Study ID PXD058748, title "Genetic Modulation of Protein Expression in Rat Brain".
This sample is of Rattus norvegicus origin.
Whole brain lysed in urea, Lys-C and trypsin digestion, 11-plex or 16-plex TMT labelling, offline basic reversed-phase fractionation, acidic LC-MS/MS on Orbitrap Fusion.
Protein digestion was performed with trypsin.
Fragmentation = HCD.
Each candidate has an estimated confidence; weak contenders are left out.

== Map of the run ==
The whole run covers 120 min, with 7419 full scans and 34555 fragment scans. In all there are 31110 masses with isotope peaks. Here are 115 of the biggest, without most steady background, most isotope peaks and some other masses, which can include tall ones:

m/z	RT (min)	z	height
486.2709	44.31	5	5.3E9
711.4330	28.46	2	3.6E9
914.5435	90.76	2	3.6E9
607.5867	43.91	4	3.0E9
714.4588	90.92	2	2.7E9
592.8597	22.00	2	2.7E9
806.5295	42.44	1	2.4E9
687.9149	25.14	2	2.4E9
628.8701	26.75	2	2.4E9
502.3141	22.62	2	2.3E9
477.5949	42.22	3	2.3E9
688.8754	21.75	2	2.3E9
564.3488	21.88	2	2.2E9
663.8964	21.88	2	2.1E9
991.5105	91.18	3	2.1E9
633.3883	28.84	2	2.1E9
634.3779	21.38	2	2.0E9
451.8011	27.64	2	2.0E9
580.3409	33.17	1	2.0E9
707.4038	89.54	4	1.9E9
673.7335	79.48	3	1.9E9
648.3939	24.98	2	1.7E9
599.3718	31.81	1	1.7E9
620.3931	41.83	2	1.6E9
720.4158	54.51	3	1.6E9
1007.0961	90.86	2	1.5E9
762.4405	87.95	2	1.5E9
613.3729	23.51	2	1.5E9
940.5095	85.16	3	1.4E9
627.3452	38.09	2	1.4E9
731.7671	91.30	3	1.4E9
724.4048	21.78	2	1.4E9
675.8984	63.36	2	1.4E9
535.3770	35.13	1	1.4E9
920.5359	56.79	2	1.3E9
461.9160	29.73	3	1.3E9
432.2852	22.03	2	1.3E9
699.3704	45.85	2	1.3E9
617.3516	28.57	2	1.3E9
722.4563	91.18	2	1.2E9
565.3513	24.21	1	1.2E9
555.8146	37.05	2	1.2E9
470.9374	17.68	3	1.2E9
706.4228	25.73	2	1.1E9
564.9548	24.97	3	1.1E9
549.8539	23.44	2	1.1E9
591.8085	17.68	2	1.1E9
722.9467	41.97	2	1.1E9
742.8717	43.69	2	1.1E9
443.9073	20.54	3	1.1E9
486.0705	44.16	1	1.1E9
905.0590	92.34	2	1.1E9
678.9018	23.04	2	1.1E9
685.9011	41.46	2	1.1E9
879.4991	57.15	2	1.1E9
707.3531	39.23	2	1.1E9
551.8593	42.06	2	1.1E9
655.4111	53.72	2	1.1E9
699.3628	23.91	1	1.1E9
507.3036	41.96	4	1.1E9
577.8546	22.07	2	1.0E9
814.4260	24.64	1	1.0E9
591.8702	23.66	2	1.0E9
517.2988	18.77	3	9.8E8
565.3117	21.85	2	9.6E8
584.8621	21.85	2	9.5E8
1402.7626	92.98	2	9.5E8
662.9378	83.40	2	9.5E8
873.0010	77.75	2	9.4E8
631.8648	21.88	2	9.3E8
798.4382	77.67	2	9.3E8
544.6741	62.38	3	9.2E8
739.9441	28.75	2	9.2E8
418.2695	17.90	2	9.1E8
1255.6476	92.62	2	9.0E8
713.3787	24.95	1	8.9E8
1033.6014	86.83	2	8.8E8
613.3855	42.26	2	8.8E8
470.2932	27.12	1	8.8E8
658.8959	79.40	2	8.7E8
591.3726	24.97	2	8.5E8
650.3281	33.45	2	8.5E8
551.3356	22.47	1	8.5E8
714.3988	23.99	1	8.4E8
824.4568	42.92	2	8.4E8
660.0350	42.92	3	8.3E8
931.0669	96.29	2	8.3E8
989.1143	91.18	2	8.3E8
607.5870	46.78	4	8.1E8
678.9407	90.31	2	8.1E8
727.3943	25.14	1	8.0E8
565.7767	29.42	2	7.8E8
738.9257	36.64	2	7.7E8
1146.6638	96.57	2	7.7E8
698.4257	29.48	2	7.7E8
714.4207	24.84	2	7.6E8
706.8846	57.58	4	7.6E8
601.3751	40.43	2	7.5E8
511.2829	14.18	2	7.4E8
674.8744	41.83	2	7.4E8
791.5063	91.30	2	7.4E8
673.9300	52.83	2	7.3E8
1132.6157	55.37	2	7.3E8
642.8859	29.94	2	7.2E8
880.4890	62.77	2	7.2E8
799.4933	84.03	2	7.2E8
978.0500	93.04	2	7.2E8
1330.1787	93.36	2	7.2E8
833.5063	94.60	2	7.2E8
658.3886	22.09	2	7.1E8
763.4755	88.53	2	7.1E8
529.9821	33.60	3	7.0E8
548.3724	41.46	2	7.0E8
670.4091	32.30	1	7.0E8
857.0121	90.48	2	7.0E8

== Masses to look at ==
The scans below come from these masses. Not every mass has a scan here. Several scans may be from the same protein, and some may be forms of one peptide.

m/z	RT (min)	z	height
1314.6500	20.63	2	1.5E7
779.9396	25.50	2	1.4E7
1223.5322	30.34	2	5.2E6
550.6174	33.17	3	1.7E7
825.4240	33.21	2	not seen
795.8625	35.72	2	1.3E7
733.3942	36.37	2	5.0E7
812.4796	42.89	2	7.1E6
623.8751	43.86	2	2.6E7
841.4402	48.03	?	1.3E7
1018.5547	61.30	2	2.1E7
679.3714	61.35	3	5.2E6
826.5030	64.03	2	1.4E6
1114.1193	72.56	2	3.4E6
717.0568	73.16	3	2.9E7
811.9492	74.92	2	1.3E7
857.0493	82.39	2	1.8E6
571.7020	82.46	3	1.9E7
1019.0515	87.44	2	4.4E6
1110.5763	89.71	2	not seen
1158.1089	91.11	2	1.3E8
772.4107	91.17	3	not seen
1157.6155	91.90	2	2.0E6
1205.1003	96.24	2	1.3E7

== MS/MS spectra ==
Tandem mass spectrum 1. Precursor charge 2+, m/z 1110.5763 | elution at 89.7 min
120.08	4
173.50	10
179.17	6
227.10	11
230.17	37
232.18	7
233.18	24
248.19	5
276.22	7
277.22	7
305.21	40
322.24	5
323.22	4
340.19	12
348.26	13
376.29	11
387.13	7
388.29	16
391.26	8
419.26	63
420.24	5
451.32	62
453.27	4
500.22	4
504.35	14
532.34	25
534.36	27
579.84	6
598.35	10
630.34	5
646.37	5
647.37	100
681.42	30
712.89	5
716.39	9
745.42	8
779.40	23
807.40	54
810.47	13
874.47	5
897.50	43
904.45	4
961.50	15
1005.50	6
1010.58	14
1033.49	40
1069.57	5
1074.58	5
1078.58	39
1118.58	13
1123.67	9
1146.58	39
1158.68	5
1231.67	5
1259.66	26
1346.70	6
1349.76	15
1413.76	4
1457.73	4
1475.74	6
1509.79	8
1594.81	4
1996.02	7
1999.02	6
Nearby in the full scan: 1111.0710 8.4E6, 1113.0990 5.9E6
Leading candidate: [+304.2071]-NLDC[+57.0215]PELISEFM[+15.9949]K[+304.2071]
Match probability: 99%
Fragment assignments: [(120.08, "Imm-F"), (227.10, "internal PE"), (305.21, "whole tag"), (340.19, "internal PEL"), (387.13, "internal C[+57.0215]PE"), (391.26, "a1"), (419.26, "b1"), (451.32, "y1"), (453.27, "internal PELI"), (500.22, "internal C[+57.0215]PEL"), (504.35, "a2"), (532.34, "b2"), (534.36, "y2-CH4SO"), (598.35, "y2"), (630.34, "b3-NH3"), (647.37, "b3"), (681.42, "y3-CH4SO"), (745.42, "y3"), (779.40, "a4"), (807.40, "b4"), (810.47, "y4-CH4SO"), (874.47, "y4"), (897.50, "y5-CH4SO"), (904.45, "b5"), (961.50, "y5"), (1005.50, "a6"), (1010.58, "y6-CH4SO"), (1033.49, "b6"), (1074.58, "y6"), (1078.58, "p-CH4SO 2+"), (1118.58, "a7"), (1123.67, "y7-CH4SO"), (1146.58, "b7"), (1231.67, "a8"), (1259.66, "b8"), (1346.70, "b9"), (1349.76, "y9-CH4SO"), (1413.76, "y9"), (1457.73, "b10-H2O"), (1475.74, "b10"), (1509.79, "y10-CH4SO")]

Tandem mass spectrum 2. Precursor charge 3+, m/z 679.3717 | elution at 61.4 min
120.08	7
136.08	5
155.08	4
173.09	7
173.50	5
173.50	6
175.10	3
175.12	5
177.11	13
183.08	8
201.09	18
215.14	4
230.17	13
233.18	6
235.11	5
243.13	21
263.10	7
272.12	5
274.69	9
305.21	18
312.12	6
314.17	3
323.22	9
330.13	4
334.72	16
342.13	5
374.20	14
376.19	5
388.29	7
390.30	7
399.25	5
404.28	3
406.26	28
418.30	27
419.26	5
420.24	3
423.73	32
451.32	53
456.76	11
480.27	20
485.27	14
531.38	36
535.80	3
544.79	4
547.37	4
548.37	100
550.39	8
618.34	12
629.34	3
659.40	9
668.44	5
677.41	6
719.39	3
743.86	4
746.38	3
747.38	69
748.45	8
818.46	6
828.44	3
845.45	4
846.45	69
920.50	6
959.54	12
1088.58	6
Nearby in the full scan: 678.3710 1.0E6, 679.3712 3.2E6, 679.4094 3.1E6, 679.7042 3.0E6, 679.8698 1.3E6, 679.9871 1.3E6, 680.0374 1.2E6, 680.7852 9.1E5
Leading candidate: [+304.2071]-TPDEVLEAEAEPK[+304.2071]
Match probability: 99%
Fragment assignments: [(173.09, "internal EA-CO"), (183.08, "internal EA-H2O"), (201.09, "internal EA"), (215.14, "internal LE-CO"), (243.13, "internal LE"), (272.12, "internal AEA"), (274.69, "y2 2+"), (305.21, "whole tag"), (312.12, "internal EAE-H2O"), (314.17, "internal LEA"), (330.13, "internal EAE"), (342.13, "internal PDE"), (406.26, "b1"), (451.32, "y1"), (548.37, "y2"), (618.34, "b3"), (659.40, "y3-H2O"), (677.41, "y3"), (719.39, "a4"), (747.38, "b4"), (748.45, "y4"), (818.46, "a5"), (828.44, "b5-H2O"), (846.45, "b5"), (959.54, "b6"), (1088.58, "b7")]

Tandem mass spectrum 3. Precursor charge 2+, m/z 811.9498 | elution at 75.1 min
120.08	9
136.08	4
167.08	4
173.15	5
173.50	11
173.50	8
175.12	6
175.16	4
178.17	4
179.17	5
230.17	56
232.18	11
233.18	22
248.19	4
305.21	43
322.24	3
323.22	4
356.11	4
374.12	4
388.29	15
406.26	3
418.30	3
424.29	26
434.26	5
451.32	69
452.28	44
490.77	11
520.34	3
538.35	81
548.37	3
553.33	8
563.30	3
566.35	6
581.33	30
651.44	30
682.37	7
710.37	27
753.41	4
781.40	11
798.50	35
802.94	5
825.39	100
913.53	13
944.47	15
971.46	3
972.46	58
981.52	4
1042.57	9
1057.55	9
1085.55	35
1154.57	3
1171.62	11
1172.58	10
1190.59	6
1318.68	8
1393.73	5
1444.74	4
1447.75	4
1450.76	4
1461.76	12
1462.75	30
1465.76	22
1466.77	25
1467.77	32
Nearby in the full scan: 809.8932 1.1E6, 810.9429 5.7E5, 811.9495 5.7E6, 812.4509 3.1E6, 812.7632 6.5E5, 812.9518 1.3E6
Leading candidate: [+304.2071]-FEEDFISK[+304.2071]
Match probability: 99%
Fragment assignments: [(120.08, "Imm-F"), (305.21, "whole tag"), (356.11, "internal EED-H2O"), (374.12, "internal EED"), (424.29, "a1"), (451.32, "y1"), (452.28, "b1"), (520.34, "y2-H2O"), (538.35, "y2"), (553.33, "a2"), (581.33, "b2"), (651.44, "y3"), (682.37, "a3"), (710.37, "b3"), (798.50, "y4"), (802.94, "p-H2O 2+"), (825.39, "b4"), (913.53, "y5"), (944.47, "a5"), (972.46, "b5"), (1042.57, "y6"), (1057.55, "a6"), (1085.55, "b6"), (1154.57, "b7-H2O"), (1171.62, "y7"), (1172.58, "b7")]

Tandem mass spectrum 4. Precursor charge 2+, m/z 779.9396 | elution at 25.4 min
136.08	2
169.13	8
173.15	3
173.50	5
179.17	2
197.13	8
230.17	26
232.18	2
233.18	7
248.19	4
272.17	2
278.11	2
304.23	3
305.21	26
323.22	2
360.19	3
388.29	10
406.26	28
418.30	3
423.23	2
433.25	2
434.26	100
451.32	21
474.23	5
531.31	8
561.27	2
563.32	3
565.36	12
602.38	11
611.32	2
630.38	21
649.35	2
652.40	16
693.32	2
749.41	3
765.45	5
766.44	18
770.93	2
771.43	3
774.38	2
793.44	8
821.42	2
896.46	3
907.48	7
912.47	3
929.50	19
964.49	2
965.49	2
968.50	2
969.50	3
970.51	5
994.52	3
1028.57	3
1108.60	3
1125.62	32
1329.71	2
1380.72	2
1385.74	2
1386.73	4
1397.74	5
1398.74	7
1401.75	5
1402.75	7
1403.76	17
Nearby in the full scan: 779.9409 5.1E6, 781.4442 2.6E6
Leading candidate: [+304.2071]-EPVYNSNK[+304.2071]
Match probability: 99%
Fragment assignments: [(136.08, "Imm-Y"), (169.13, "internal PV-CO"), (197.13, "internal PV"), (278.11, "internal YN"), (305.21, "whole tag"), (360.19, "internal PVY"), (406.26, "a1"), (434.26, "b1"), (451.32, "y1"), (474.23, "internal PVYN"), (531.31, "b2"), (561.27, "internal PVYNS"), (563.32, "y7 2+"), (565.36, "y2"), (602.38, "a3"), (630.38, "b3"), (652.40, "y3"), (749.41, "y4-NH3"), (765.45, "a4"), (766.44, "y4"), (770.93, "p-H2O 2+"), (771.43, "p-NH3 2+"), (793.44, "b4"), (907.48, "b5"), (912.47, "y5-NH3"), (929.50, "y5"), (994.52, "b6"), (1028.57, "y6"), (1108.60, "y7-NH3"), (1125.62, "y7")]

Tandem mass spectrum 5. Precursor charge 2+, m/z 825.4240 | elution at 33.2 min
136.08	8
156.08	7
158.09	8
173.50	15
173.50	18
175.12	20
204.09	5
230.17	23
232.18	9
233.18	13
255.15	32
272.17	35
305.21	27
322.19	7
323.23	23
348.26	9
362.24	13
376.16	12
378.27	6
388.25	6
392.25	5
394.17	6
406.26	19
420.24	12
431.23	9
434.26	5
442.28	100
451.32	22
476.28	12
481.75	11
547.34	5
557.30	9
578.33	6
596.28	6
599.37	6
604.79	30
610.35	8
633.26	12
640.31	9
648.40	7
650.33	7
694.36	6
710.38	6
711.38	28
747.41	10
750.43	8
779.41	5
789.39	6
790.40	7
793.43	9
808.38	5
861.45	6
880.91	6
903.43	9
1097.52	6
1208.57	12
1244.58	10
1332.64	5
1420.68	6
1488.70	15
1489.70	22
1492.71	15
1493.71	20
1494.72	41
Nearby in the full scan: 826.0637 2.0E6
Leading candidate: [+304.2071]-TFGHNTMDAVPR
Match probability: 99%
Fragment assignments: [(158.09, "y1-NH3"), (175.12, "y1"), (255.15, "y2-NH3"), (272.17, "y2"), (305.21, "whole tag"), (378.27, "a1"), (406.26, "b1"), (442.28, "y4"), (481.75, "b6 2+"), (557.30, "y5"), (596.28, "b8-NH3 2+"), (604.79, "b8 2+"), (610.35, "b3"), (640.31, "b9 2+"), (747.41, "b4"), (789.39, "y7"), (861.45, "b5"), (903.43, "y8"), (1097.52, "y10"), (1208.57, "b8"), (1244.58, "y11")]

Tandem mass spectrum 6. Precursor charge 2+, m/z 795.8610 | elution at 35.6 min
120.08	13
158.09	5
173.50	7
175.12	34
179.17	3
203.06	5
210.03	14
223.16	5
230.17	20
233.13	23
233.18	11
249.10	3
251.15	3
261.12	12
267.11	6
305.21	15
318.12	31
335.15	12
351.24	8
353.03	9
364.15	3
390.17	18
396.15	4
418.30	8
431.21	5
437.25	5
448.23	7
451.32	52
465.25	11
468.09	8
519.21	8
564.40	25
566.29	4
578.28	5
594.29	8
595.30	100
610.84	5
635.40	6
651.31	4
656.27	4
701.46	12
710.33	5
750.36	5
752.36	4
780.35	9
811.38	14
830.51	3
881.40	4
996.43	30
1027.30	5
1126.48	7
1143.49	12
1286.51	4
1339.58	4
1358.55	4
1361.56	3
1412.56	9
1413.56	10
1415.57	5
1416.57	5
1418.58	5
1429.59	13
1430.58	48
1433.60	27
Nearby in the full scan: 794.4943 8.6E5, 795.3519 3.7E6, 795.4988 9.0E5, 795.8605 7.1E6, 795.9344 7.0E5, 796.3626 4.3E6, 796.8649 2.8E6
Leading candidate: [+304.2071]-C[+57.0215]EGETDFIC[+57.0215]R
Match probability: 99%
Fragment assignments: [(120.08, "Imm-F"), (158.09, "y1-NH3"), (175.12, "y1"), (305.21, "whole tag"), (318.12, "y2-NH3"), (335.15, "y2"), (364.15, "internal TDF"), (431.21, "y3-NH3"), (437.25, "a1"), (448.23, "y3"), (465.25, "b1"), (566.29, "a2"), (578.28, "y4-NH3"), (594.29, "b2"), (595.30, "y4"), (651.31, "b3"), (710.33, "y5"), (752.36, "a4"), (780.35, "b4"), (811.38, "y6"), (881.40, "b5"), (996.43, "b6"), (1126.48, "y9"), (1143.49, "b7")]

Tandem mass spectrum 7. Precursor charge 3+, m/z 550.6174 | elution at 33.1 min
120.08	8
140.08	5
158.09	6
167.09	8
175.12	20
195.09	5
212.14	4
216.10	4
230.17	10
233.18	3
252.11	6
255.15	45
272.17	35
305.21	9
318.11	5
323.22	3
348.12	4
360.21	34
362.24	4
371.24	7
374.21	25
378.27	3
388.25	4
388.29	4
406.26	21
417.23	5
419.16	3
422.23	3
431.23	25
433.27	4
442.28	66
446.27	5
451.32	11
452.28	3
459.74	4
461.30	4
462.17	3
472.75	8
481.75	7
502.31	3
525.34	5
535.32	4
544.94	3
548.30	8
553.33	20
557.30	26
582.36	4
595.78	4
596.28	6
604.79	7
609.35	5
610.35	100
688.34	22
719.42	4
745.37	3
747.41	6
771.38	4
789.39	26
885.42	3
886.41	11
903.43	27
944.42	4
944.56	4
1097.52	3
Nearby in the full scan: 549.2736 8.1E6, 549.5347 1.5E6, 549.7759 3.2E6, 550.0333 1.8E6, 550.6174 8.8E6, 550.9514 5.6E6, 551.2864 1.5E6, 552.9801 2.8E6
Same neutral mass as scan 5, at another charge and at about the same time. Recurring here: that scan's b8 2+, y1, y2, y4, y5, y7, y8 and y10.
Leading candidate: [+304.2071]-TFGHNTMDAVPR
Match probability: 99%
Fragment assignments: [(120.08, "Imm-F"), (158.09, "y1-NH3"), (167.09, "internal GH-CO"), (175.12, "y1"), (195.09, "internal GH"), (216.10, "internal NT"), (252.11, "internal HN"), (255.15, "y2-NH3"), (272.17, "y2"), (305.21, "whole tag"), (318.11, "internal MDA"), (348.12, "internal TMD"), (371.24, "y3"), (374.21, "b4 2+"), (378.27, "a1"), (406.26, "b1"), (419.16, "internal TMDA"), (422.23, "b5-H2O 2+"), (431.23, "b5 2+"), (442.28, "y4"), (462.17, "internal NTMD"), (472.75, "b6-H2O 2+"), (481.75, "b6 2+"), (525.34, "a2"), (535.32, "b2-H2O"), (544.94, "p-NH3 3+"), (553.33, "b2"), (557.30, "y5"), (582.36, "a3"), (595.78, "b8-H2O 2+"), (596.28, "b8-NH3 2+"), (604.79, "b8 2+"), (610.35, "b3"), (688.34, "y6"), (719.42, "a4"), (747.41, "b4"), (771.38, "y7-H2O"), (789.39, "y7"), (885.42, "y8-H2O"), (886.41, "y8-NH3"), (903.43, "y8"), (1097.52, "y10")]

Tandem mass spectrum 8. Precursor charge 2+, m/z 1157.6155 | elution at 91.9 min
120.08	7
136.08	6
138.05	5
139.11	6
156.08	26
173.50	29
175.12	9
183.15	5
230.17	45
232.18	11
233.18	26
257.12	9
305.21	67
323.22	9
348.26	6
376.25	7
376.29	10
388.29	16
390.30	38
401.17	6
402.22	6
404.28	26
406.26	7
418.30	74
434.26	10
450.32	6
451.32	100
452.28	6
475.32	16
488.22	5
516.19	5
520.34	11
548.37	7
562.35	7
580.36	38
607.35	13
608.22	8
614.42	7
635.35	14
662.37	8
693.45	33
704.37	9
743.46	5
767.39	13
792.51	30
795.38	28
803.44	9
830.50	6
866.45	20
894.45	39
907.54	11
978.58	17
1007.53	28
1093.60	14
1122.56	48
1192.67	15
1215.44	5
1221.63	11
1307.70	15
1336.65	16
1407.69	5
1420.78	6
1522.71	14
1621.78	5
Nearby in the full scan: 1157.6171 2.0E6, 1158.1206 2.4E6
Leading candidate: [+304.2071]-LGC[+57.0215]C[+57.0215]VIDVDADVLEK[+304.2071]
Match probability: 99%
Fragment assignments: [(305.21, "whole tag"), (390.30, "a1"), (401.17, "internal DVDA"), (418.30, "b1"), (451.32, "y1"), (475.32, "b2"), (488.22, "internal C[+57.0215]VID"), (562.35, "y2-H2O"), (580.36, "y2"), (607.35, "a3"), (635.35, "b3"), (693.45, "y3"), (767.39, "a4"), (792.51, "y4"), (795.38, "b4"), (866.45, "a5"), (894.45, "b5"), (907.54, "y5"), (978.58, "y6"), (1007.53, "b6"), (1093.60, "y7"), (1122.56, "b7"), (1192.67, "y8"), (1221.63, "b8"), (1307.70, "y9"), (1336.65, "b9"), (1407.69, "b10"), (1420.78, "y10"), (1522.71, "b11"), (1621.78, "b12")]

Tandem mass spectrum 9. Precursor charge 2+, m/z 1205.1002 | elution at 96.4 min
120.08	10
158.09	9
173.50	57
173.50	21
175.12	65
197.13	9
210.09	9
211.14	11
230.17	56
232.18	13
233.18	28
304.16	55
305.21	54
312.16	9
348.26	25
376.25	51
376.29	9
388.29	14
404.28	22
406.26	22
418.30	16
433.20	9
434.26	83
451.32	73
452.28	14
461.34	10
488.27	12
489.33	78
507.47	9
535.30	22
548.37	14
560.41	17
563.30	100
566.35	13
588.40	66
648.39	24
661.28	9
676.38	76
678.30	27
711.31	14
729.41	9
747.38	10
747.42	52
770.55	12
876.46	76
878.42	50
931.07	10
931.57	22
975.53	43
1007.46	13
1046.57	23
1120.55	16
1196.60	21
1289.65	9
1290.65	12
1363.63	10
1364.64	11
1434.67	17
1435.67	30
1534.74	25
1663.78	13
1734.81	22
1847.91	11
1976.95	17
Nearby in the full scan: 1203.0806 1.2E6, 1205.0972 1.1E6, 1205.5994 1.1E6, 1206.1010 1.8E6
Leading candidate: [+304.2071]-EEIAEVANEIESLGSTEER
Match probability: 99%
Fragment assignments: [(158.09, "y1-NH3"), (175.12, "y1"), (304.16, "y2"), (305.21, "whole tag"), (406.26, "a1"), (433.20, "y3"), (434.26, "b1"), (535.30, "a2"), (563.30, "b2"), (648.39, "a3"), (661.28, "y6-NH3"), (676.38, "b3"), (678.30, "y6"), (729.41, "b4-H2O"), (747.42, "b4"), (876.46, "b5"), (878.42, "y8"), (975.53, "b6"), (1007.46, "y9"), (1046.57, "b7"), (1120.55, "y10"), (1196.60, "p-NH3 2+"), (1289.65, "b9"), (1290.65, "b9 M+1"), (1363.63, "y12"), (1364.64, "y12 M+1"), (1434.67, "y13")]

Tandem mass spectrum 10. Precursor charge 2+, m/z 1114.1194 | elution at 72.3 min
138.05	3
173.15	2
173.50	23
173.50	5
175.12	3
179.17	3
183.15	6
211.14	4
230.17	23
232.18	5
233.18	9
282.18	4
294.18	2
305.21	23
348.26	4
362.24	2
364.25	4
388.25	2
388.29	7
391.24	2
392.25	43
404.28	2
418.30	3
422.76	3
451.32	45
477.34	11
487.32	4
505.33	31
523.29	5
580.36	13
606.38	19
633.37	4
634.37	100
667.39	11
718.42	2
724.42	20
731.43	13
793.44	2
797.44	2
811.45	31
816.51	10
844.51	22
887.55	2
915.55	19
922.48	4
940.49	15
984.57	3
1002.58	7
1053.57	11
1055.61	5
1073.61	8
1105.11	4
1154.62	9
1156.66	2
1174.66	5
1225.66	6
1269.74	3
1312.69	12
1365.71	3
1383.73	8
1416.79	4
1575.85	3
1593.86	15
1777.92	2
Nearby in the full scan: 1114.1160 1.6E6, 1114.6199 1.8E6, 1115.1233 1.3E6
Leading candidate: [+304.2071]-SLEPIASATLESGSEK[+304.2071]
Match probability: 99%
Fragment assignments: [(183.15, "internal PI-CO"), (211.14, "internal PI"), (282.18, "internal PIA"), (305.21, "whole tag"), (364.25, "a1"), (392.25, "b1"), (451.32, "y1"), (477.34, "a2"), (487.32, "b2-H2O"), (505.33, "b2"), (580.36, "y2"), (606.38, "a3"), (634.37, "b3"), (667.39, "y3"), (724.42, "y4"), (731.43, "b4"), (793.44, "y5-H2O"), (797.44, "y13 2+"), (811.45, "y5"), (816.51, "a5"), (844.51, "b5"), (887.55, "a6"), (915.55, "b6"), (922.48, "y6-H2O"), (940.49, "y6"), (984.57, "b7-H2O"), (1002.58, "b7"), (1053.57, "y7"), (1055.61, "b8-H2O"), (1073.61, "b8"), (1105.11, "p-H2O 2+"), (1154.62, "y8"), (1156.66, "b9-H2O"), (1174.66, "b9"), (1225.66, "y9"), (1269.74, "b10-H2O"), (1312.69, "y10"), (1365.71, "y11-H2O"), (1383.73, "y11"), (1416.79, "b11"), (1575.85, "y13-H2O"), (1593.86, "y13")]

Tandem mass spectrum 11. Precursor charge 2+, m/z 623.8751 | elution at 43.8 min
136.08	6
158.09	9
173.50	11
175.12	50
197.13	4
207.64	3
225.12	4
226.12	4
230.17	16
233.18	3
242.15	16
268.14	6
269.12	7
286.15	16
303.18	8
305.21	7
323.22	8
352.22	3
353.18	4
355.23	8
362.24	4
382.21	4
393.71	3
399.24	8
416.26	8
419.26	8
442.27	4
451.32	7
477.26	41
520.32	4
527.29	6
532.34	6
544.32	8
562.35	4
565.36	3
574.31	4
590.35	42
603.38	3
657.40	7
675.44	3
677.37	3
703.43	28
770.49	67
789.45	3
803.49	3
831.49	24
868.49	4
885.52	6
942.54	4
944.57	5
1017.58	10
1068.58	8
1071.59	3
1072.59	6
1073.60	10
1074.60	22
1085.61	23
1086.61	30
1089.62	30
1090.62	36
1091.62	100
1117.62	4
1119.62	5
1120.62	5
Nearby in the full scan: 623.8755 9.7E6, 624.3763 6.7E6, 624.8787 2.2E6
Leading candidate: [+304.2071]-GDIIQLQR
Match probability: 99%
Fragment assignments: [(158.09, "y1-NH3"), (175.12, "y1"), (242.15, "internal IQ"), (286.15, "y2-NH3"), (303.18, "y2"), (305.21, "whole tag"), (355.23, "internal IIQ"), (362.24, "b1"), (399.24, "y3-NH3"), (416.26, "y3"), (477.26, "b2"), (527.29, "y4-NH3"), (544.32, "y4"), (562.35, "a3"), (590.35, "b3"), (657.40, "y5"), (675.44, "a4"), (703.43, "b4"), (770.49, "y6"), (803.49, "a5"), (831.49, "b5"), (868.49, "y7-NH3"), (885.52, "y7"), (944.57, "b6")]

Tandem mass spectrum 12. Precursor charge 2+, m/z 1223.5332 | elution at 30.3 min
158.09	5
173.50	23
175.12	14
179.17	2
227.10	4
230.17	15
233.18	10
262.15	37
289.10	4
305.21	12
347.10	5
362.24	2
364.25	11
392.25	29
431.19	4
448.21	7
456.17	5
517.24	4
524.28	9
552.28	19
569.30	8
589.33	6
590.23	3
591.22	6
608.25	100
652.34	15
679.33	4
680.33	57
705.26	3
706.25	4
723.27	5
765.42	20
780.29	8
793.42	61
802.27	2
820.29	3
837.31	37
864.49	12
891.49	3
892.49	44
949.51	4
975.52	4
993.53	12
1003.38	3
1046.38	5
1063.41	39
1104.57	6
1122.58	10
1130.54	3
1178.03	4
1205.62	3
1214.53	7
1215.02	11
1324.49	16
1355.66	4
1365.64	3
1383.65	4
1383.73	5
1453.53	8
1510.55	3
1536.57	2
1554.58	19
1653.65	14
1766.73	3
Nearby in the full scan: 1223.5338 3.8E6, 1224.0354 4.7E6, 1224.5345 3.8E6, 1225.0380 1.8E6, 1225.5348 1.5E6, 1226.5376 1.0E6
Leading candidate: [+304.2071]-SC[+57.0215]QLVTETC[+57.0215]PEGGDC[+57.0215]GESR
Match probability: 99%
Fragment assignments: [(158.09, "y1-NH3"), (175.12, "y1"), (227.10, "internal PE"), (262.15, "y2"), (289.10, "internal C[+57.0215]Q"), (305.21, "whole tag"), (347.10, "internal C[+57.0215]GE"), (364.25, "a1"), (392.25, "b1"), (431.19, "y4-NH3"), (448.21, "y4"), (456.17, "internal PEGGD"), (524.28, "a2"), (552.28, "b2"), (590.23, "y5-H2O"), (591.22, "y5-NH3"), (608.25, "y5"), (652.34, "a3"), (680.33, "b3"), (705.26, "y6-H2O"), (706.25, "y6-NH3"), (723.27, "y6"), (765.42, "a4"), (780.29, "y7"), (793.42, "b4"), (820.29, "y8-NH3"), (837.31, "y8"), (864.49, "a5"), (892.49, "b5"), (975.52, "b6-H2O"), (993.53, "b6"), (1046.38, "y10-NH3"), (1063.41, "y10"), (1104.57, "b7-H2O"), (1122.58, "b7"), (1205.62, "b8-H2O"), (1214.53, "p-H2O 2+"), (1215.02, "p-NH3 2+"), (1324.49, "y12"), (1355.66, "a9"), (1365.64, "b9-H2O"), (1383.65, "b9"), (1453.53, "y13"), (1536.57, "y14-H2O"), (1554.58, "y14"), (1653.65, "y15"), (1766.73, "y16")]

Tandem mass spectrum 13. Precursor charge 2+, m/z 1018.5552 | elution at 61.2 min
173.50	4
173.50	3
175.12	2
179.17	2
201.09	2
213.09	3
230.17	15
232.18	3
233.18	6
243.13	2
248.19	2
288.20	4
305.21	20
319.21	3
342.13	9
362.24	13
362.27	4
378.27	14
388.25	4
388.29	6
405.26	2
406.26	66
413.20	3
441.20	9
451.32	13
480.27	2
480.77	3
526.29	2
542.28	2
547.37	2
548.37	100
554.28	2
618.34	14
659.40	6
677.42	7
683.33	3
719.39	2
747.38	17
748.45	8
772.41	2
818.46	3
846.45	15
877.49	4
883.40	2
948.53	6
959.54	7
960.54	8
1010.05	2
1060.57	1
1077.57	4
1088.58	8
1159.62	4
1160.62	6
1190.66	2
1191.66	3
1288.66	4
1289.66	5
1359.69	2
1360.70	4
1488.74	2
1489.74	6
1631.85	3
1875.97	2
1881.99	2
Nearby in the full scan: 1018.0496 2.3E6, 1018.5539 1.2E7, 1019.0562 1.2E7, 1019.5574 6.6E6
Same neutral mass as scan 2, in a different charge state and at about the same time. The peaks in common include that scan's b4, b5, b6, b7, y1, y2, y3 and y4.
Leading candidate: [+304.2071]-TPDEVLEAEAEPK[+304.2071]
Match probability: 99%
Fragment assignments: [(201.09, "internal EA"), (213.09, "internal PD"), (243.13, "internal LE"), (305.21, "whole tag"), (342.13, "internal PDE"), (378.27, "a1"), (406.26, "b1"), (441.20, "internal PDEV"), (451.32, "y1"), (548.37, "y2"), (554.28, "internal PDEVL"), (618.34, "b3"), (659.40, "y3-H2O"), (677.42, "y3"), (683.33, "internal PDEVLE"), (719.39, "a4"), (747.38, "b4"), (748.45, "y4"), (818.46, "a5"), (846.45, "b5"), (877.49, "y5"), (948.53, "y6"), (959.54, "b6"), (1077.57, "y7"), (1088.58, "b7"), (1159.62, "b8"), (1190.66, "y8"), (1288.66, "b9"), (1289.66, "b9 M+1"), (1359.69, "b10"), (1488.74, "b11")]

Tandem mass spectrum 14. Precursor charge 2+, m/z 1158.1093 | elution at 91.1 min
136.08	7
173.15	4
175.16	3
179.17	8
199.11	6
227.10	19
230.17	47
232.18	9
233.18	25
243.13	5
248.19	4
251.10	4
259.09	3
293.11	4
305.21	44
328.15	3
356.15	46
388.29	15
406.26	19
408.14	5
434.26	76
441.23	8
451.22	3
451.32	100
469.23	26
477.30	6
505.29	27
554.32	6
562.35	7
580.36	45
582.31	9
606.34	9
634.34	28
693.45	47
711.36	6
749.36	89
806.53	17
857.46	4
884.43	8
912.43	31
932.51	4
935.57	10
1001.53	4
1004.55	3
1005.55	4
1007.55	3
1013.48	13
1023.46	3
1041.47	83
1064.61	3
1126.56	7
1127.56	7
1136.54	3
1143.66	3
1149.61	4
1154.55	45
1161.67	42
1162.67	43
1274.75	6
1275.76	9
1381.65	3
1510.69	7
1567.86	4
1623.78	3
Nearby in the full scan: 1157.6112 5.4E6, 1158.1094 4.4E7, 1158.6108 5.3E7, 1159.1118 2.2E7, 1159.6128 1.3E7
Leading candidate: [+304.2071]-EAEDYELPEEILEK[+304.2071]
Match probability: 99%
Fragment assignments: [(136.08, "Imm-Y"), (199.11, "internal PE-CO"), (227.10, "internal PE"), (243.13, "internal EL"), (259.09, "internal EE"), (293.11, "internal YE"), (305.21, "whole tag"), (356.15, "internal PEE"), (406.26, "a1"), (408.14, "internal EDY"), (434.26, "b1"), (451.32, "y1"), (469.23, "internal ELPE"), (477.30, "a2"), (505.29, "b2"), (562.35, "y2-H2O"), (580.36, "y2"), (582.31, "internal PEEIL"), (606.34, "a3"), (634.34, "b3"), (693.45, "y3"), (711.36, "internal PEEILE"), (749.36, "b4"), (806.53, "y4"), (884.43, "a5"), (912.43, "b5"), (935.57, "y5"), (1013.48, "a6"), (1023.46, "b6-H2O"), (1041.47, "b6"), (1064.61, "y6"), (1126.56, "a7"), (1127.56, "a7 M+1"), (1136.54, "b7-H2O"), (1143.66, "y7-H2O"), (1149.61, "p-NH3 2+"), (1154.55, "b7"), (1161.67, "y7"), (1162.67, "y7 M+1"), (1274.75, "y8")]

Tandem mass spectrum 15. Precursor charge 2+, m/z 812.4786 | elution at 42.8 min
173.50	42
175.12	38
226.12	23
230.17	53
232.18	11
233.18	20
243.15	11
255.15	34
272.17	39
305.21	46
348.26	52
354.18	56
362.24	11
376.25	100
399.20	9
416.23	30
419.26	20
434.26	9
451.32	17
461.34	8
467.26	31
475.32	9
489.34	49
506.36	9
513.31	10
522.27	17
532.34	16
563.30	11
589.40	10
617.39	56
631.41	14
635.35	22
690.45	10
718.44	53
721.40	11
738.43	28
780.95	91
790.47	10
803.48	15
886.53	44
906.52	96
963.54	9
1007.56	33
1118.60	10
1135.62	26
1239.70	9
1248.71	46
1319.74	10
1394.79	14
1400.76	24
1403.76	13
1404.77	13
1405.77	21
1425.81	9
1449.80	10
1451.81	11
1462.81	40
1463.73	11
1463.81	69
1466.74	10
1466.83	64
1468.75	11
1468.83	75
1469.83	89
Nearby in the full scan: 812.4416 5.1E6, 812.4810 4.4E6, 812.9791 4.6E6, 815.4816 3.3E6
Leading candidate: [+304.2071]-ALQTPAPQQIPR
Match probability: 99%
Fragment assignments: [(175.12, "y1"), (226.12, "internal PQ"), (255.15, "y2-NH3"), (272.17, "y2"), (305.21, "whole tag"), (348.26, "a1"), (354.18, "internal PQQ"), (376.25, "b1"), (461.34, "a2"), (467.26, "internal PQQI"), (489.34, "b2"), (513.31, "y4"), (522.27, "internal PAPQQ"), (589.40, "a3"), (617.39, "b3"), (635.35, "internal PAPQQI"), (690.45, "a4"), (718.44, "b4"), (721.40, "y6-NH3"), (738.43, "y6"), (803.48, "p-H2O 2+"), (886.53, "b6"), (906.52, "y8"), (1007.56, "y9"), (1118.60, "y10-NH3"), (1135.62, "y10"), (1239.70, "b9"), (1248.71, "y11")]

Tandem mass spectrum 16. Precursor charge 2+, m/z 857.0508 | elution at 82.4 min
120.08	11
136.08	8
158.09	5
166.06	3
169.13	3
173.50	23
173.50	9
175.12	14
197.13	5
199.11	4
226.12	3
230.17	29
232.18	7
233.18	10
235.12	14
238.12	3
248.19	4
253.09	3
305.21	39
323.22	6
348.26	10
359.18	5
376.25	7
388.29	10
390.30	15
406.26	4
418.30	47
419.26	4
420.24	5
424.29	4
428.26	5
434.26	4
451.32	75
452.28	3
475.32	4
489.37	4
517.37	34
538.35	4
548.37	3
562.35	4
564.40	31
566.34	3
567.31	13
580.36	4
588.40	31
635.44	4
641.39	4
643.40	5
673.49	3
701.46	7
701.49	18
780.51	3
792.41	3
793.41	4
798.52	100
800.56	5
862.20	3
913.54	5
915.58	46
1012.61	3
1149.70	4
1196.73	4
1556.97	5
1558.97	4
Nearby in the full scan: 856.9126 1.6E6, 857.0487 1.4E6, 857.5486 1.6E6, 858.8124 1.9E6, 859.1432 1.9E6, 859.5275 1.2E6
Leading candidate: [+304.2071]-LVAIVDPHIK[+304.2071]
Match probability: 99%
Fragment assignments: [(235.12, "internal PH"), (305.21, "whole tag"), (390.30, "a1"), (418.30, "b1"), (451.32, "y1"), (489.37, "a2"), (517.37, "b2"), (564.40, "y2"), (566.34, "b8-H2O 2+"), (588.40, "b3"), (673.49, "a4"), (701.46, "y3"), (701.49, "b4"), (780.51, "y4-H2O"), (798.52, "y4"), (800.56, "b5"), (913.54, "y5"), (915.58, "b6"), (1012.61, "y6"), (1149.70, "b8"), (1196.73, "y8")]

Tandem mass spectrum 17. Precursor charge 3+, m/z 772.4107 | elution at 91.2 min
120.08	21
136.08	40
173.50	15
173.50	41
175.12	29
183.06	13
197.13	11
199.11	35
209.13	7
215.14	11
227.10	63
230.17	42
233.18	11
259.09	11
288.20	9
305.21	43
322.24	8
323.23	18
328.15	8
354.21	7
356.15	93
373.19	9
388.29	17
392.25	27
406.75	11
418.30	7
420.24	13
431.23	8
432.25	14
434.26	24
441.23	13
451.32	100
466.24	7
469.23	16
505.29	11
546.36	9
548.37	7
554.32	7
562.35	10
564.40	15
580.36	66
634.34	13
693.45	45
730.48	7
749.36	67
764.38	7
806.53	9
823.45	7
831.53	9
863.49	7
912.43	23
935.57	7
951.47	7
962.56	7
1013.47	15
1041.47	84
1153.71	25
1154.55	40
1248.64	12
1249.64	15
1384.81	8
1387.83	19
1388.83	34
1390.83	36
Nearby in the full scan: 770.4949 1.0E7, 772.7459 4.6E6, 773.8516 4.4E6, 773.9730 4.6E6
Same neutral mass as scan 14, in a different charge state and at about the same time. Recurring here: scan 14's b5, b6, b7, y1, y2, y3, y4 and y5.
Leading candidate: [+304.2071]-EAEDYELPEEILEK[+304.2071]
Match probability: 99%
Fragment assignments: [(136.08, "Imm-Y"), (305.21, "whole tag"), (356.15, "internal PEE"), (434.26, "b1"), (451.32, "y1"), (469.23, "internal ELPE"), (505.29, "b2"), (562.35, "y2-H2O"), (580.36, "y2"), (634.34, "b3"), (693.45, "y3"), (749.36, "b4"), (806.53, "y4"), (912.43, "b5"), (935.57, "y5"), (1013.47, "a6"), (1041.47, "b6"), (1154.55, "b7")]

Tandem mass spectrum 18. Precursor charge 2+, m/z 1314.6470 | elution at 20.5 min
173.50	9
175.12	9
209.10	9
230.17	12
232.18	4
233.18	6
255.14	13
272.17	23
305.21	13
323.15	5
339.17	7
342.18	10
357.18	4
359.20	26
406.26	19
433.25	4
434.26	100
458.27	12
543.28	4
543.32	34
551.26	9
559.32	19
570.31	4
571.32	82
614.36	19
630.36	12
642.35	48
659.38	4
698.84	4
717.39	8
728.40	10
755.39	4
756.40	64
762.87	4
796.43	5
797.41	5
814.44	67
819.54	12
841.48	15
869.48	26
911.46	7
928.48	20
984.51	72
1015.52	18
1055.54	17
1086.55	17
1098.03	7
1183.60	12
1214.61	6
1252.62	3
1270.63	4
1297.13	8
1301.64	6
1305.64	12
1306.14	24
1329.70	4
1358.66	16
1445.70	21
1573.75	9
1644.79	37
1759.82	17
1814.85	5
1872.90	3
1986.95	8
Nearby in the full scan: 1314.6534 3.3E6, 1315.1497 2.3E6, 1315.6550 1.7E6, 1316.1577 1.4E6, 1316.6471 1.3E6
Leading candidate: [+304.2071]-EHANIDAQSGSQASNPSATVSPR
Match probability: 99%
Fragment assignments: [(175.12, "y1"), (209.10, "internal HA"), (255.14, "y2-NH3"), (272.17, "y2"), (305.21, "whole tag"), (323.15, "internal HAN"), (342.18, "y3-NH3"), (357.18, "internal PSAT"), (359.20, "y3"), (406.26, "a1"), (434.26, "b1"), (458.27, "y4"), (543.28, "internal PSATVS"), (543.32, "a2"), (559.32, "y5"), (571.32, "b2"), (614.36, "a3"), (630.36, "y6"), (642.35, "b3"), (698.84, "b11-H2O 2+"), (717.39, "y7"), (728.40, "a4"), (756.40, "b4"), (762.87, "b12-H2O 2+"), (796.43, "y8-H2O"), (797.41, "y8-NH3"), (814.44, "y8"), (841.48, "a5"), (869.48, "b5"), (911.46, "y9-NH3"), (928.48, "y9"), (984.51, "b6"), (1015.52, "y10"), (1055.54, "b7"), (1086.55, "y11"), (1098.03, "y22 2+"), (1183.60, "b8"), (1214.61, "y12"), (1252.62, "b9-H2O"), (1270.63, "b9"), (1301.64, "y13"), (1305.64, "p-H2O 2+"), (1306.14, "p-NH3 2+"), (1358.66, "y14"), (1445.70, "y15"), (1573.75, "y16"), (1644.79, "y17"), (1759.82, "y18"), (1814.85, "b15"), (1872.90, "y19"), (1986.95, "y20")]

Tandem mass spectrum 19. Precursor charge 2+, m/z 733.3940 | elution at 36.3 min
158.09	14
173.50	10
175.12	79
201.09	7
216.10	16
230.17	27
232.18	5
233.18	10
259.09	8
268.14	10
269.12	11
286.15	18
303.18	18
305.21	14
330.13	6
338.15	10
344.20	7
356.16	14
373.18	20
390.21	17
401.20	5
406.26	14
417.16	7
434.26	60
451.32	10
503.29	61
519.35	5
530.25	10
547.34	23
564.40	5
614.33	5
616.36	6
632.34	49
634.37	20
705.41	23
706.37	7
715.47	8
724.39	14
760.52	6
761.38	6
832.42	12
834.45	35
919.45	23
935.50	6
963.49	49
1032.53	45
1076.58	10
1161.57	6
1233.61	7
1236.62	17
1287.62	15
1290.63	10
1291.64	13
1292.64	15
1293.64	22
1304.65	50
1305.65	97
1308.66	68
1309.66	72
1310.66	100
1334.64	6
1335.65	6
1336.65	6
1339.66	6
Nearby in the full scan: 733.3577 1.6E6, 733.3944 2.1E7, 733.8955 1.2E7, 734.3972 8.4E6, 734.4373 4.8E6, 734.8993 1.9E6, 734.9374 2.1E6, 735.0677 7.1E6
Leading candidate: [+304.2071]-ELSAEELSQR
Match probability: 99%
Fragment assignments: [(158.09, "y1-NH3"), (175.12, "y1"), (201.09, "internal AE"), (216.10, "internal SQ"), (259.09, "internal EE"), (286.15, "y2-NH3"), (303.18, "y2"), (305.21, "whole tag"), (330.13, "internal AEE"), (373.18, "y3-NH3"), (390.21, "y3"), (401.20, "internal LSAE"), (406.26, "a1"), (417.16, "internal SAEE"), (434.26, "b1"), (503.29, "y4"), (519.35, "a2"), (547.34, "b2"), (614.33, "y5-H2O"), (616.36, "b3-H2O"), (632.34, "y5"), (634.37, "b3"), (705.41, "b4"), (724.39, "p-H2O 2+"), (761.38, "y6"), (832.42, "y7"), (834.45, "b5"), (919.45, "y8"), (935.50, "a6"), (963.49, "b6"), (1032.53, "y9"), (1076.58, "b7")]

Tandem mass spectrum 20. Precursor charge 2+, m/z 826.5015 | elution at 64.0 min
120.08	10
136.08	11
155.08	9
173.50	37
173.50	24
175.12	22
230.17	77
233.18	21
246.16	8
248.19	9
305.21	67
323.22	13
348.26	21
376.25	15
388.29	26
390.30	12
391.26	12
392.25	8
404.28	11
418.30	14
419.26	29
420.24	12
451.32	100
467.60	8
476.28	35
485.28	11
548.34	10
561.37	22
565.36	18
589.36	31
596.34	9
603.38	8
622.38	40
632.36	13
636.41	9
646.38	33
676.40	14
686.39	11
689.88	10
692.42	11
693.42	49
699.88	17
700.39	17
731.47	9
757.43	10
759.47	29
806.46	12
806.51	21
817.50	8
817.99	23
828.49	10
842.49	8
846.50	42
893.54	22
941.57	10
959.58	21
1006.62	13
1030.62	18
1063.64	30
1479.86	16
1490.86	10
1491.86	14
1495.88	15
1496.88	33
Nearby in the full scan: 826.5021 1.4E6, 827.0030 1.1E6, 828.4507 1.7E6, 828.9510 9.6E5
Leading candidate: [+304.2071]-NGLGLSLAGNK[+304.2071]
Match probability: 99%
Fragment assignments: [(305.21, "whole tag"), (391.26, "a1"), (419.26, "b1"), (451.32, "y1"), (476.28, "b2"), (548.34, "y2-NH3"), (561.37, "a3"), (565.36, "y2"), (589.36, "b3"), (622.38, "y3"), (646.38, "b4"), (676.40, "y4-NH3"), (693.42, "y4"), (731.47, "a5"), (759.47, "b5"), (806.51, "y5"), (817.50, "p-H2O 2+"), (817.99, "p-NH3 2+"), (828.49, "b6-H2O"), (846.50, "b6"), (893.54, "y6"), (941.57, "b7-H2O"), (959.58, "b7"), (1006.62, "y7"), (1030.62, "b8"), (1063.64, "y8")]

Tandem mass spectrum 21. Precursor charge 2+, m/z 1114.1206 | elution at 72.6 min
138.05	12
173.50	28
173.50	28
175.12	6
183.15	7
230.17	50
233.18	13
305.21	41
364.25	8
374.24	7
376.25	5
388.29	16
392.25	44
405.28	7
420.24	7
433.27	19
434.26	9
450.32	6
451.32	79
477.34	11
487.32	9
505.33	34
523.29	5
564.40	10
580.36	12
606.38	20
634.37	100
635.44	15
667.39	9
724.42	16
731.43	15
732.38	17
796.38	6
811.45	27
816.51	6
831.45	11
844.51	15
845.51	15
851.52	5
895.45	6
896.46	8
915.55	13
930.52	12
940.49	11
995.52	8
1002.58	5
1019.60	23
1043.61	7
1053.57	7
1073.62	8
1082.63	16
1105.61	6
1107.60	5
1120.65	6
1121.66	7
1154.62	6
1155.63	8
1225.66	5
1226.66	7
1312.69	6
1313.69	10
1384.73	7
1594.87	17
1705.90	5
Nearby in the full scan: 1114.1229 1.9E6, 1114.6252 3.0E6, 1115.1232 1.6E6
The same precursor as scan 10 and at about the same time. Shared peaks include scan 10's y3, y4, y5, y6, y7, y8, y9 and y10.
Leading candidate: [+304.2071]-SLEPIASATLESGSEK[+304.2071]
Match probability: 99%
Fragment assignments: [(305.21, "whole tag"), (364.25, "a1"), (392.25, "b1"), (451.32, "y1"), (477.34, "a2"), (487.32, "b2-H2O"), (505.33, "b2"), (580.36, "y2"), (606.38, "a3"), (634.37, "b3"), (667.39, "y3"), (724.42, "y4"), (731.43, "b4"), (811.45, "y5"), (816.51, "a5"), (844.51, "b5"), (845.51, "b5 M+1"), (915.55, "b6"), (940.49, "y6"), (1002.58, "b7"), (1053.57, "y7"), (1073.62, "b8"), (1105.61, "p-NH3 2+"), (1154.62, "y8"), (1155.63, "y8 M+1"), (1225.66, "y9"), (1226.66, "y9 M+1"), (1312.69, "y10")]

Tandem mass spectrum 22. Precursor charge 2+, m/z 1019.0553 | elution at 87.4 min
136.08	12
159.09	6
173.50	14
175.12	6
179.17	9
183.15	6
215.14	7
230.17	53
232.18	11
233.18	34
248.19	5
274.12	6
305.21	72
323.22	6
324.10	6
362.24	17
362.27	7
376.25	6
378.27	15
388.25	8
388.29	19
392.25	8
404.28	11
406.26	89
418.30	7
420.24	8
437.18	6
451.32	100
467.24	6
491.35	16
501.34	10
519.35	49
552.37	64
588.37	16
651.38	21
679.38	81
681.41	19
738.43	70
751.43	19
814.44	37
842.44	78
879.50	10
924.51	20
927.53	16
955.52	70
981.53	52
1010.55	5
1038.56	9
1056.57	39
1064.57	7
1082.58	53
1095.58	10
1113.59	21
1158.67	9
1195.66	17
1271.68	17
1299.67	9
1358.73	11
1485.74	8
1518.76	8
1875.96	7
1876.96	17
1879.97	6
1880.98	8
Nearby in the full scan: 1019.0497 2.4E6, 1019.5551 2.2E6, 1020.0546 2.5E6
Leading candidate: [+304.2071]-TLC[+57.0215]YITGWGETK[+304.2071]
Match probability: 99%
Fragment assignments: [(136.08, "Imm-Y"), (159.09, "Imm-W"), (215.14, "internal IT"), (274.12, "internal LC[+57.0215]"), (305.21, "whole tag"), (324.10, "internal C[+57.0215]Y"), (378.27, "a1"), (406.26, "b1"), (437.18, "internal LC[+57.0215]Y"), (451.32, "y1"), (491.35, "a2"), (501.34, "b2-H2O"), (519.35, "b2"), (552.37, "y2"), (651.38, "a3"), (679.38, "b3"), (681.41, "y3"), (738.43, "y4"), (814.44, "a4"), (842.44, "b4"), (924.51, "y5"), (927.53, "a5"), (955.52, "b5"), (981.53, "y6"), (1010.55, "p-NH3 2+"), (1038.56, "b6-H2O"), (1056.57, "b6"), (1064.57, "y7-H2O"), (1082.58, "y7"), (1095.58, "b7-H2O"), (1113.59, "b7"), (1195.66, "y8"), (1271.68, "a8"), (1299.67, "b8"), (1358.73, "y9"), (1485.74, "b10"), (1518.76, "y10")]

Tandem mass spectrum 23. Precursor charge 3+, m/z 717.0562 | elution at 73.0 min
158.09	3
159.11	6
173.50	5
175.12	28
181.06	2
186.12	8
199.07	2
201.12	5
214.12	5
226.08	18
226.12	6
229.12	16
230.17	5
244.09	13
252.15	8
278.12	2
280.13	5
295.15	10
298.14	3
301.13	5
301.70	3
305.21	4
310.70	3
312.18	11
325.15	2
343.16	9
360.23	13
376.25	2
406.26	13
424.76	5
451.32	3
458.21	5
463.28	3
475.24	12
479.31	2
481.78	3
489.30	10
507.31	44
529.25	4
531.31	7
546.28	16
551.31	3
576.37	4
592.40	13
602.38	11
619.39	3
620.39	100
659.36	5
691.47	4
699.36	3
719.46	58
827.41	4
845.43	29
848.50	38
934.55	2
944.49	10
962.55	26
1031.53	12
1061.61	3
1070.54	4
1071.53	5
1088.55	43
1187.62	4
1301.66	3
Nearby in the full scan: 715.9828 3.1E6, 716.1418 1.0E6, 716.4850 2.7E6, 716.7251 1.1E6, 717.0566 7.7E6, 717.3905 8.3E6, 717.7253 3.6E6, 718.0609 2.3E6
Leading candidate: [+304.2071]-TTIVENVGSVEGLAYHR
Match probability: 99%
Fragment assignments: [(158.09, "y1-NH3"), (175.12, "y1"), (186.12, "internal NV-CO"), (201.12, "internal VE-CO"), (214.12, "internal NV"), (226.08, "internal EN-H2O"), (229.12, "internal VE"), (244.09, "internal EN"), (295.15, "y2-NH3"), (301.13, "internal YH"), (305.21, "whole tag"), (312.18, "y2"), (325.15, "internal VEN-H2O"), (343.16, "internal VEN"), (406.26, "b1"), (458.21, "y3-NH3"), (475.24, "y3"), (479.31, "a2"), (489.30, "b2-H2O"), (507.31, "b2"), (529.25, "y4-NH3"), (546.28, "y4"), (592.40, "a3"), (602.38, "b3-H2O"), (620.39, "b3"), (659.36, "y5"), (691.47, "a4"), (699.36, "y6-NH3"), (719.46, "b4"), (827.41, "y7-H2O"), (845.43, "y7"), (848.50, "b5"), (934.55, "a6"), (944.49, "y8"), (962.55, "b6"), (1031.53, "y9"), (1061.61, "b7"), (1070.54, "y10-H2O"), (1071.53, "y10-NH3"), (1088.55, "y10"), (1187.62, "y11"), (1301.66, "y12")]

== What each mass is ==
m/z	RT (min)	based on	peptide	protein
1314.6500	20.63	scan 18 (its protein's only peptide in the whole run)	[+304.2071]-EHANIDAQSGSQASNPSATVSPR	Sirt2 (rests on one peptide)
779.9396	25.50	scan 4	[+304.2071]-EPVYNSNK[+304.2071]	Arhgap26
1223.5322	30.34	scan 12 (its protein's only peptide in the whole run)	[+304.2071]-SC[+57.0215]QLVTETC[+57.0215]PEGGDC[+57.0215]GESR	Astn1 (rests on one peptide)
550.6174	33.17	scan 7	[+304.2071]-TFGHNTMDAVPR	Slc12a2
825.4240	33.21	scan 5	[+304.2071]-TFGHNTMDAVPR	Slc12a2
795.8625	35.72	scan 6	[+304.2071]-C[+57.0215]EGETDFIC[+57.0215]R	Plg
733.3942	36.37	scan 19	[+304.2071]-ELSAEELSQR	Eif4g3
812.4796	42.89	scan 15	[+304.2071]-ALQTPAPQQIPR	Eif4g3
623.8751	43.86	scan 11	[+304.2071]-GDIIQLQR	Eprs1
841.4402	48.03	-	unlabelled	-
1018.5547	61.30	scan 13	[+304.2071]-TPDEVLEAEAEPK[+304.2071]	Eif4g3
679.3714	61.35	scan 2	[+304.2071]-TPDEVLEAEAEPK[+304.2071]	Eif4g3
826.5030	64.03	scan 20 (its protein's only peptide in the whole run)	[+304.2071]-NGLGLSLAGNK[+304.2071]	Patj (rests on one peptide)
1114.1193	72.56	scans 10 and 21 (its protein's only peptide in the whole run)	[+304.2071]-SLEPIASATLESGSEK[+304.2071]	Cog8 (rests on one peptide)
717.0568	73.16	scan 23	[+304.2071]-TTIVENVGSVEGLAYHR	Lrp1
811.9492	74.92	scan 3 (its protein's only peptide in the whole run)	[+304.2071]-FEEDFISK[+304.2071]	Snx18 (rests on one peptide)
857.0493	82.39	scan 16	[+304.2071]-LVAIVDPHIK[+304.2071]	Ganab
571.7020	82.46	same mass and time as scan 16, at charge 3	[+304.2071]-LVAIVDPHIK[+304.2071]	Ganab
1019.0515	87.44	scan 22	[+304.2071]-TLC[+57.0215]YITGWGETK[+304.2071]	Plg
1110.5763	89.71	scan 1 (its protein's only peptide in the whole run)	[+304.2071]-NLDC[+57.0215]PELISEFM[+15.9949]K[+304.2071]	Cbx5 (rests on one peptide)
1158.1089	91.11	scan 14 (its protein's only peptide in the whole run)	[+304.2071]-EAEDYELPEEILEK[+304.2071]	Dlgap3 (rests on one peptide)
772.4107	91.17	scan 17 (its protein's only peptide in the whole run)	[+304.2071]-EAEDYELPEEILEK[+304.2071]	Dlgap3 (rests on one peptide)
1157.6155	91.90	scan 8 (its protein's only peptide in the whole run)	[+304.2071]-LGC[+57.0215]C[+57.0215]VIDVDADVLEK[+304.2071]	Thnsl1 (rests on one peptide)
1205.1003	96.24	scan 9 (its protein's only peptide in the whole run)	[+304.2071]-EEIAEVANEIESLGSTEER	Cyth1 (rests on one peptide)

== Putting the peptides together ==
- Scans 2, 13, 15 and 19: 3 peptides of Eukaryotic translation initiation factor 4 gamma, 3 (Eif4g3, A0A8I6A378). These scans cover residues 93-104, 703-715 and 1604-1613 of its 1769 residues.
- Scans 6 and 22: 2 peptides of Plasminogen (Plg, Q01177). These scans cover residues 53-62 and 699-710 of its 812 residues.